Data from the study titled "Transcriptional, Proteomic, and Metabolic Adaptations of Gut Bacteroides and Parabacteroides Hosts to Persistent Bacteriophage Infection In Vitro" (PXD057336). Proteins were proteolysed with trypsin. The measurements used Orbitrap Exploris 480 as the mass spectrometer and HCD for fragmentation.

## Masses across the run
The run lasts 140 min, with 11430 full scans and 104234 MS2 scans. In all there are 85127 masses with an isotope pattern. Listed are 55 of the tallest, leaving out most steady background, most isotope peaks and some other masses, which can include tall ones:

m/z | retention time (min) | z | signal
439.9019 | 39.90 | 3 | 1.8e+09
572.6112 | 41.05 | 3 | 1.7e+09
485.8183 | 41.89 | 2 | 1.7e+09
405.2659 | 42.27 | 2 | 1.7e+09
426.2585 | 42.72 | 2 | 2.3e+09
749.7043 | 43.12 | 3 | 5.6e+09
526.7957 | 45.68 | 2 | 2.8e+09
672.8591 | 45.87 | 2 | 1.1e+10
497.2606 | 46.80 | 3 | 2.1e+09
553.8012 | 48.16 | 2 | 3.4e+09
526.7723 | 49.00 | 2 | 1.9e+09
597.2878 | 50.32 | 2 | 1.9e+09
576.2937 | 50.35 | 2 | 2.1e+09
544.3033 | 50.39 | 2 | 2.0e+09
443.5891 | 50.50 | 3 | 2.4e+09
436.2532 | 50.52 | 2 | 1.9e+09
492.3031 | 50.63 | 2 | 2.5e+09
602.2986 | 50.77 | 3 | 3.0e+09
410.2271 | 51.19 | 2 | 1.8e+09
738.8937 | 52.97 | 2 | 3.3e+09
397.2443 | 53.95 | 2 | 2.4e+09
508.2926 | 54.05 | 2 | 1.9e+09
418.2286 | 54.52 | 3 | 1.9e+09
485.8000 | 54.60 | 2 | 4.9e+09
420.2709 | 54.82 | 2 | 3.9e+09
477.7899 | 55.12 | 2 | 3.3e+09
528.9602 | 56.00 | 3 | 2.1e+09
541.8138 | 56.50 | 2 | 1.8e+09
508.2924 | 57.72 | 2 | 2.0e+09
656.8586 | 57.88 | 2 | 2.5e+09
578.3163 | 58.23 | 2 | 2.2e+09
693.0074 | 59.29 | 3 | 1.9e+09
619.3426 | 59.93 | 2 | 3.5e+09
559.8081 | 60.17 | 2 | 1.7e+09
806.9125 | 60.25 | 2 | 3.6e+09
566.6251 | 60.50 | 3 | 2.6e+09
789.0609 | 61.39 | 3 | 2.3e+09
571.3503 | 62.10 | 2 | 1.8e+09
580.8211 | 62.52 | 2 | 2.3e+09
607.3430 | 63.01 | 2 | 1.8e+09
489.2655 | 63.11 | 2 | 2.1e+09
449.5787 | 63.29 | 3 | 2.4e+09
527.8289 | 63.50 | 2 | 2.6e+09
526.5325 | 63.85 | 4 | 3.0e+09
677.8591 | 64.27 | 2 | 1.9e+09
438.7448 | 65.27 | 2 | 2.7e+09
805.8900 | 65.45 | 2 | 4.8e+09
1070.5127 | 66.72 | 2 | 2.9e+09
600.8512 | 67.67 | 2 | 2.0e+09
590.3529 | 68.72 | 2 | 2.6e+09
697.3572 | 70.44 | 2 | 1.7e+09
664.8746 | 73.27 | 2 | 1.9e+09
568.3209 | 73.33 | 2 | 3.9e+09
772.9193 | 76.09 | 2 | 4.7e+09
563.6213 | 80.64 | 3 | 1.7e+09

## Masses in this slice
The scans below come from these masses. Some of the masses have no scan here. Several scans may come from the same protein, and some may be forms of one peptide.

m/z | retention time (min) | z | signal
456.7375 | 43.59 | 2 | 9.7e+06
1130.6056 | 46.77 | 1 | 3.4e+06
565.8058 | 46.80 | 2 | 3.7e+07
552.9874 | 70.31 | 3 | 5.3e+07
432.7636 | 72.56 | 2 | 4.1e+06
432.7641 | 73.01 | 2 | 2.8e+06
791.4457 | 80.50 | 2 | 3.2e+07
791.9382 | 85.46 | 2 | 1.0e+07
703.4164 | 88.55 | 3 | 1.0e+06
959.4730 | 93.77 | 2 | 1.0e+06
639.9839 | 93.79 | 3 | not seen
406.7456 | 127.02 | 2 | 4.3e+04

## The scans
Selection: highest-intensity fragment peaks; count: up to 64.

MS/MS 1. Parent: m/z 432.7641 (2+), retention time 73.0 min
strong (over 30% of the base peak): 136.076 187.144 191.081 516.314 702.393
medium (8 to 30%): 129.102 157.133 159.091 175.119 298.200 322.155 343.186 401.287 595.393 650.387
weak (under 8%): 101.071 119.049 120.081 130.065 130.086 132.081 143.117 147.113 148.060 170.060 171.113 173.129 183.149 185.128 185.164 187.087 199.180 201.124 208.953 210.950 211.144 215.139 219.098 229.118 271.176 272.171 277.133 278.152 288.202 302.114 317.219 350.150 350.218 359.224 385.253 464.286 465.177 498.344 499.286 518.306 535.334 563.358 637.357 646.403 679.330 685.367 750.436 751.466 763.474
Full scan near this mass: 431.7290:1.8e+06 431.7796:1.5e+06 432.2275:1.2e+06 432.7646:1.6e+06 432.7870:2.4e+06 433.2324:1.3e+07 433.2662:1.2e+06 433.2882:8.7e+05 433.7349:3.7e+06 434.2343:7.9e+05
Call: TLSVFGLK
Probability correct: 90%
Peak identities: 187.144 = a2, 650.387 = y6, 129.102 = y1-18, 120.081 = Imm-F, 147.113 = y1, 215.139 = b2, 464.286 = y4, 130.086 = y1-17, 763.474 = y7, 317.219 = y3, 563.358 = y5

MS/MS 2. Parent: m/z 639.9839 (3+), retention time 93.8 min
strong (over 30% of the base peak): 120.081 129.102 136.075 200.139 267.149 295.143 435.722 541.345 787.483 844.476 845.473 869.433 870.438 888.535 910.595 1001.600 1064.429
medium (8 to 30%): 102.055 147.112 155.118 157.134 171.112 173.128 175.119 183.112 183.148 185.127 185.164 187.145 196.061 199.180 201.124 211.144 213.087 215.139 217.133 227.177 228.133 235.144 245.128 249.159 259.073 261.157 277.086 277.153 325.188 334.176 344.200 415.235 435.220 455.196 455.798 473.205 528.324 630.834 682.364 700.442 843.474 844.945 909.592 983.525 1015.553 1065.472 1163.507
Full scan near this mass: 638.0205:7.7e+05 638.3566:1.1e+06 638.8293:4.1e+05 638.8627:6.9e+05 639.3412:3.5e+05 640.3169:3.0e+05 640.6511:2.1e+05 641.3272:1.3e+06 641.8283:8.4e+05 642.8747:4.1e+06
Call: NIPFVALVGENEMNENK
Probability correct: 90%
Peak identities: 200.139 = a2, 120.081 = Imm-F, 129.102 = y1-18, 1064.429 = y9, 228.133 = b2, 102.055 = Imm-E, 147.112 = y1, 261.157 = y2, 1163.507 = y10, 325.188 = b3

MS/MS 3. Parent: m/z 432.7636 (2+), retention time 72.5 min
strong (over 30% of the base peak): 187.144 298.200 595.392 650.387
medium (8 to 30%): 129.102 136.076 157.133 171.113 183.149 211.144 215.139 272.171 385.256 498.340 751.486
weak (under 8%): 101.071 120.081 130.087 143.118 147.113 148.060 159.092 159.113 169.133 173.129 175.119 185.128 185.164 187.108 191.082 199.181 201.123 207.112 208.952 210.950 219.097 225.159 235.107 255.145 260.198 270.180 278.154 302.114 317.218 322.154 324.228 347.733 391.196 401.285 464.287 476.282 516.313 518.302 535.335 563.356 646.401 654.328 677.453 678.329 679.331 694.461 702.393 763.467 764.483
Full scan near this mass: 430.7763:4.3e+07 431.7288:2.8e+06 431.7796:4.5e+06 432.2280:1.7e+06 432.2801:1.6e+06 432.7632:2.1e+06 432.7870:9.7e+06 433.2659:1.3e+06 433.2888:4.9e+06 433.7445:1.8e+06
Same precursor as scan 1. Shared peaks include scan 1's b2, y1, y3, y4, y5, y6 and y7.
Call: TLSVFGLK
Probability correct: 99%
Peak identities: 187.144 = a2, 650.387 = y6, 129.102 = y1-18, 215.139 = b2, 120.081 = Imm-F, 464.287 = y4, 147.113 = y1, 317.218 = y3, 130.087 = y1-17, 763.467 = y7, 563.356 = y5, 391.196 = int SVFG, 260.198 = y2
Likely interfering peptide: LGVPLIPR (2+, m/z 432.79): 171.113 = b2, 175.119 = y1, 270.180 = b3, 272.171 = y2, 385.256 = y3, 498.340 = y4, 595.392 = y5, 694.461 = y6, 751.486 = y7

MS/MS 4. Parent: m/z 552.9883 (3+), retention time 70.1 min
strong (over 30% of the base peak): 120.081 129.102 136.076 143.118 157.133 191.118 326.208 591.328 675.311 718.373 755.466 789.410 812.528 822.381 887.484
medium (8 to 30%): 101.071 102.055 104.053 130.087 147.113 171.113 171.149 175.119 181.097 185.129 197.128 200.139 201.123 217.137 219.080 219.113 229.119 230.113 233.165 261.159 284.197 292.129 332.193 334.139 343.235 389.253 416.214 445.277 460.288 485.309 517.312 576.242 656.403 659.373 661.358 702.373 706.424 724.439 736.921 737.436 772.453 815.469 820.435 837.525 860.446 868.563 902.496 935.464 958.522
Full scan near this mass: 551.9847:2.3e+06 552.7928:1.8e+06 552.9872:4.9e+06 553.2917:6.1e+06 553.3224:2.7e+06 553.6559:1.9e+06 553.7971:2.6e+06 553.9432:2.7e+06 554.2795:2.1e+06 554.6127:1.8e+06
Call: LATLKEVLAGSEIGQK
Probability correct: 99%
Peak identities: 718.373 = y7, 129.102 = y1-18, 789.410 = y8, 755.466 = b7, 157.133 = a2, 147.113 = y1, 185.129 = b2, 902.496 = y9, 284.197 = int VLA, 445.277 = y4, 343.235 = int TLK, 332.193 = y3, 101.071 = Imm-Q, 661.358 = y6, 102.055 = Imm-E, 656.403 = b6, 130.087 = y1-17, 736.921 = y14^2+
Likely interfering peptide: GLAKPIGSITQMATIR (3+, m/z 552.99): 171.113 = b2, 175.119 = y1, 389.253 = y3, 460.288 = y4, 591.328 = y5, 724.439 = b8, 820.435 = y7, 837.525 = b9

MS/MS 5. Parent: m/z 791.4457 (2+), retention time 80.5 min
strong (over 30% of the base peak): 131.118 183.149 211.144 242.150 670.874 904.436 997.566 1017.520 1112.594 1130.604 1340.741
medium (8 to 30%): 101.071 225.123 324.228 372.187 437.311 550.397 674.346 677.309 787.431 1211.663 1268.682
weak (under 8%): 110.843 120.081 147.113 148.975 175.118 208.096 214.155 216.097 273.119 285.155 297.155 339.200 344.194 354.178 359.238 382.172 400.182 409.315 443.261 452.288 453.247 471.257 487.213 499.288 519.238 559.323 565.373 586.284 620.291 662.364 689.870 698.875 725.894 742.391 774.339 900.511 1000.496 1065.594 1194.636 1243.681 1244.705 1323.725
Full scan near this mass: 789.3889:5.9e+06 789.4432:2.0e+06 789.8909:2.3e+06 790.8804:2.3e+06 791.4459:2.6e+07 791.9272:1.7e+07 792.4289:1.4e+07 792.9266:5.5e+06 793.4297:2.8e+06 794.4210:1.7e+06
Call: LQPIILLNGTNEEK
Probability correct: 99%
Peak identities: 1340.741 = y12, 1112.594 = y10-18, 242.150 = b2, 670.874 = y12^2+, 1130.604 = y10, 1017.520 = y9, 211.144 = int PI, 904.436 = y8, 183.149 = int PI-28, 324.228 = int PII, 225.123 = b2-17, 101.071 = Imm-Q, 677.309 = y6, 437.311 = int PIIL, 550.397 = int PIILL, 216.097 = int TN, 1243.681 = y11, 1323.725 = y12-17, 214.155 = a2, 565.373 = b5, 147.113 = y1, 273.119 = int NGT, 662.364 = y12-17^2+, 452.288 = b4, 1000.496 = y9-17, 725.894 = y13-18^2+, 339.200 = b3, 285.155 = int LNG, 519.238 = y4, 620.291 = y5
Likely interfering peptide: VSQGVDPLLDAEAIR (2+, m/z 791.92): 175.118 = y1, 359.238 = y3, 372.187 = b4, 471.257 = b5, 559.323 = y5, 586.284 = b6, 674.346 = y6, 787.431 = y7, 900.511 = y8, 997.566 = y9, 1211.663 = y11, 1268.682 = y12

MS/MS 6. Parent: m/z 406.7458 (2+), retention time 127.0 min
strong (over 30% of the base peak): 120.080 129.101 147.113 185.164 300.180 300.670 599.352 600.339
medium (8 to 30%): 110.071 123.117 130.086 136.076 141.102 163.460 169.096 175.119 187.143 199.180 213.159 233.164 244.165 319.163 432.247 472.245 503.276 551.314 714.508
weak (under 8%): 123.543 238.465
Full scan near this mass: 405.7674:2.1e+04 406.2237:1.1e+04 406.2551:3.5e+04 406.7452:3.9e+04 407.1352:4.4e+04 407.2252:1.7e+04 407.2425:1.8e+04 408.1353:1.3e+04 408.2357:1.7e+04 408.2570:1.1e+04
Call: none found

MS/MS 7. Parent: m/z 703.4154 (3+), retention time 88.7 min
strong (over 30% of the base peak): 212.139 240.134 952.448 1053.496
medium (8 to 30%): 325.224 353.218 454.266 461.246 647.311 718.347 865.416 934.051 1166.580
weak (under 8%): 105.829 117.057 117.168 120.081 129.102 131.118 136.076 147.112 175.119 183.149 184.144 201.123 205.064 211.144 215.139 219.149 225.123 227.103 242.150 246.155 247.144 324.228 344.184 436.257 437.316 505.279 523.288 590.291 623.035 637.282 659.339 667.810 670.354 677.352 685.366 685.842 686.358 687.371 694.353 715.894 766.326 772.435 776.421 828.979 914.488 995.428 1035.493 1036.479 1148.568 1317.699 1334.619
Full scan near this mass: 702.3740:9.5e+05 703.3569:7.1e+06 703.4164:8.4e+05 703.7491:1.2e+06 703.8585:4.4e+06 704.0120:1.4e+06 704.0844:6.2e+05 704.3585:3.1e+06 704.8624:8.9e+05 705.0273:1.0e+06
Relative to scan 5, this peptide measures about 526.35 Da heavier. Recurring here: scan 5's b2 and y1. Shifted by that mass, divided by the ion's charge: scan 5's y12^2+ to 934.051 (y17^2+ here).
Call: LQPIILLNGTNEEKLATLK
Probability correct: 90%
Peak identities: 934.051 = y17^2+, 242.150 = b2, 828.979 = y15^2+, 129.102 = y1-18, 623.035 = y17^3+, 772.435 = y14^2+, 1317.699 = y12, 225.123 = b2-17, 147.112 = y1, 715.894 = y13^2+
Likely interfering peptide: VAYTELVPEITQEPDYDK (3+, m/z 704.01): 637.282 = y5, 677.352 = b6, 766.326 = y6, 776.421 = b7, 995.428 = y8

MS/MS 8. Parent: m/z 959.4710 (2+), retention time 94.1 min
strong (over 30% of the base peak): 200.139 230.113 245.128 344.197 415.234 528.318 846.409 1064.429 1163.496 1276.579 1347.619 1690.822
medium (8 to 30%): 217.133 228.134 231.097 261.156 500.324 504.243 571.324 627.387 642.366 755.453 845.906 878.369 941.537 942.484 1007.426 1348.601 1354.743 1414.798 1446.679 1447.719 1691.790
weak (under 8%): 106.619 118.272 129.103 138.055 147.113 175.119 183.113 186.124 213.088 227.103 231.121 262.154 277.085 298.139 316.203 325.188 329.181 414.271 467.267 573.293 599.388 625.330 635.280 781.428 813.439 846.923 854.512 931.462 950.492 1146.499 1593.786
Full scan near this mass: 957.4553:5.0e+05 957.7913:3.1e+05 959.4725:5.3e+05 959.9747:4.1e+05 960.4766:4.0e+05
The same neutral mass as scan 2, at another charge and at about the same time. Recurring here: scan 2's b2, b3, y1, y2, y9 and y10.
Call: NIPFVALVGENEMNENK
Probability correct: 99%
Peak identities: 1064.429 = y9, 200.139 = a2, 1163.496 = y10, 1347.619 = y12, 245.128 = int PF, 344.197 = int PFV, 415.234 = int PFVA, 528.318 = int PFVAL, 1276.579 = y11, 846.409 = y15^2+ isotope, 1690.822 = y15, 845.906 = y15^2+, 627.387 = int PFVALV, 1446.679 = y13, 217.133 = int PF-28, 228.134 = b2, 878.369 = y7, 642.366 = b6, 504.243 = y4, 1007.426 = y8, 755.453 = b7, 571.324 = b5, 261.156 = y2, 147.113 = y1, 635.280 = y5, 625.330 = b6-17, 129.103 = y1-18, 854.512 = b8, 325.188 = b3

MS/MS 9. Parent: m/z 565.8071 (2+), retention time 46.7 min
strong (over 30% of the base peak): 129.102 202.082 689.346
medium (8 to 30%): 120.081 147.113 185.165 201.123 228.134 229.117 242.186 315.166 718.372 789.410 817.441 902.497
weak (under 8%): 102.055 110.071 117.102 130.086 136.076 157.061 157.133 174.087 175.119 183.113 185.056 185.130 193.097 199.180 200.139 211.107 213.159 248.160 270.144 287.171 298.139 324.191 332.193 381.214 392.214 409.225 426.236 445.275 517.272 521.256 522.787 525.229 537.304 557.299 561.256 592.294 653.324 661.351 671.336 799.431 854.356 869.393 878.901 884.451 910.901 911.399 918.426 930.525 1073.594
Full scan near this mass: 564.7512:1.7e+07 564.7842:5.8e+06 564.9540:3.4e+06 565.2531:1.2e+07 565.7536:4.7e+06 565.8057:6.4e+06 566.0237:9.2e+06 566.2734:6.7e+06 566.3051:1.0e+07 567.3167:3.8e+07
Relative to scan 4, this peptide measures about 526.34 Da lighter. Recurring here: scan 4's y1, y3, y4, y6, y7, y8 and y9. Shifted by that mass: scan 4's b7 to 229.117 (b2 here).
Call: EVLAGSEIGQK
Probability correct: 99%
Peak identities: 129.102 = y1-18, 718.372 = y7, 789.410 = y8, 201.123 = a2, 315.166 = y3-17, 147.113 = y1, 902.497 = y9, 229.117 = b2, 211.107 = b2-18, 324.191 = b3-18, 130.086 = y1-17, 557.299 = b6, 332.193 = y3, 661.351 = y6, 445.275 = y4, 102.055 = a1

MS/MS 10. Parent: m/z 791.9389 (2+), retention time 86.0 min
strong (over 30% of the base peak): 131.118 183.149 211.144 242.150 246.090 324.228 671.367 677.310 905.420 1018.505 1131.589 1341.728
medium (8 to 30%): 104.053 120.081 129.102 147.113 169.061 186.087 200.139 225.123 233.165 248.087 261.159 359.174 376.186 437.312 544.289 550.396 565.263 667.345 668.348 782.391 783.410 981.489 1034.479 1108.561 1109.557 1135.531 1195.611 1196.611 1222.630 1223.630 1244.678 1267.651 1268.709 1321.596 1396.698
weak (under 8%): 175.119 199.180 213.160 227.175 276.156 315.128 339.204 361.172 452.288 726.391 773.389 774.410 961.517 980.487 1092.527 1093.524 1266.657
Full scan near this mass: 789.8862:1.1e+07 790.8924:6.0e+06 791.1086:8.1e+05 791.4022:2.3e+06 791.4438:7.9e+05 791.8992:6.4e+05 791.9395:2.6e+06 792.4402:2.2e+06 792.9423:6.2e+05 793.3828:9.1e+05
Against scan 5, this peptide measures about 0.99 Da heavier. The peaks in common include that scan's b2, b3, b4, y1 and y6. Shifted by that mass: scan 5's y8 to 905.420, y9 to 1018.505, y10 to 1131.589, y11 to 1244.678, y12 to 1341.728.
Call: LQPIILLN(+0.98)GTNEEK
Probability correct: 98%
Peak identities: 1341.728 = y12, 242.150 = b2, 905.420 = y8, 1018.505 = y9, 1131.589 = y10, 211.144 = int PI, 671.367 = y12^2+, 183.149 = int PI-28, 324.228 = int PII, 677.310 = y6, 437.312 = int PIIL, 225.123 = b2-17, 147.113 = y1, 550.396 = int PIILL, 129.102 = y1-18, 1244.678 = y11, 227.175 = int II, 199.180 = int II-28, 339.204 = b3, 452.288 = b4, 276.156 = y2, 726.391 = y13-18^2+

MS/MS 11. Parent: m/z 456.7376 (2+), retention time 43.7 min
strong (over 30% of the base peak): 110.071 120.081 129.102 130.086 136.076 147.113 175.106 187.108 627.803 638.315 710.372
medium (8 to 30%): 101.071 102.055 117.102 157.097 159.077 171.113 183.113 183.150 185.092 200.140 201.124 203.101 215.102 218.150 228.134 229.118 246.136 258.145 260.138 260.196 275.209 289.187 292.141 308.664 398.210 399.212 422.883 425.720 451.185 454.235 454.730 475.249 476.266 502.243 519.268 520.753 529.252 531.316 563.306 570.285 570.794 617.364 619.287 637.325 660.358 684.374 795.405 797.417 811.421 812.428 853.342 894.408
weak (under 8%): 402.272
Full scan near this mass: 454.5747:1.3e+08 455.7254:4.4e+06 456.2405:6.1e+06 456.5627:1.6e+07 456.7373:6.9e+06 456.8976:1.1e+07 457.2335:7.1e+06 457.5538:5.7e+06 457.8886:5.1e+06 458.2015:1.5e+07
Call: TTFSSEIK
Probability correct: 99%
Peak identities: 129.102 = y1-18, 120.081 = Imm-F, 130.086 = y1-17, 147.113 = y1, 710.372 = y6, 175.106 = a2, 563.306 = y5, 203.101 = b2, 260.196 = y2, 476.266 = y4, 185.092 = b2-18, 451.185 = int FSSE, 811.421 = y7, 102.055 = Imm-E
Likely interfering peptide: IDVDQHEELAAK (3+, m/z 456.56): 218.150 = y2, 229.118 = b2, 289.187 = y3, 402.272 = y4, 531.316 = y5, 660.358 = y6, 797.417 = y7

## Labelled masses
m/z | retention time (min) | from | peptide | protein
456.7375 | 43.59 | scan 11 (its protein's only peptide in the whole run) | TTFSSEIK | Phosphatidylinositol-4-phosphate 5-kinase (A0A412XX31) (rests on one peptide)
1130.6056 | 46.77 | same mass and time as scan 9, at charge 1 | EVLAGSEIGQK | hisS
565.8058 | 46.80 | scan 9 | EVLAGSEIGQK | hisS
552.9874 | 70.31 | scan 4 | LATLKEVLAGSEIGQK | hisS
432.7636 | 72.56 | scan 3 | TLSVFGLK | hisS
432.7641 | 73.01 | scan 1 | TLSVFGLK | hisS
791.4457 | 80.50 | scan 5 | LQPIILLNGTNEEK | hisS
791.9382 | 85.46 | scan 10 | LQPIILLN(+0.98)GTNEEK | hisS
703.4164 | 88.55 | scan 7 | LQPIILLNGTNEEKLATLK | hisS
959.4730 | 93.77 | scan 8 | NIPFVALVGENEMNENK | hisS
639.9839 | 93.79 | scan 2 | NIPFVALVGENEMNENK | hisS
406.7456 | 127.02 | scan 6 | unlabelled | -

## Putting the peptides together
- Scans 1, 2, 3, 4, 5, 7, 8, 9 and 10: 6 peptides of Histidine--tRNA ligase (hisS, A0A3E4KQ39, Bacteroides intestinalis). These scans cover residues 236-265, 276-283 and 413-429 of its 454 residues.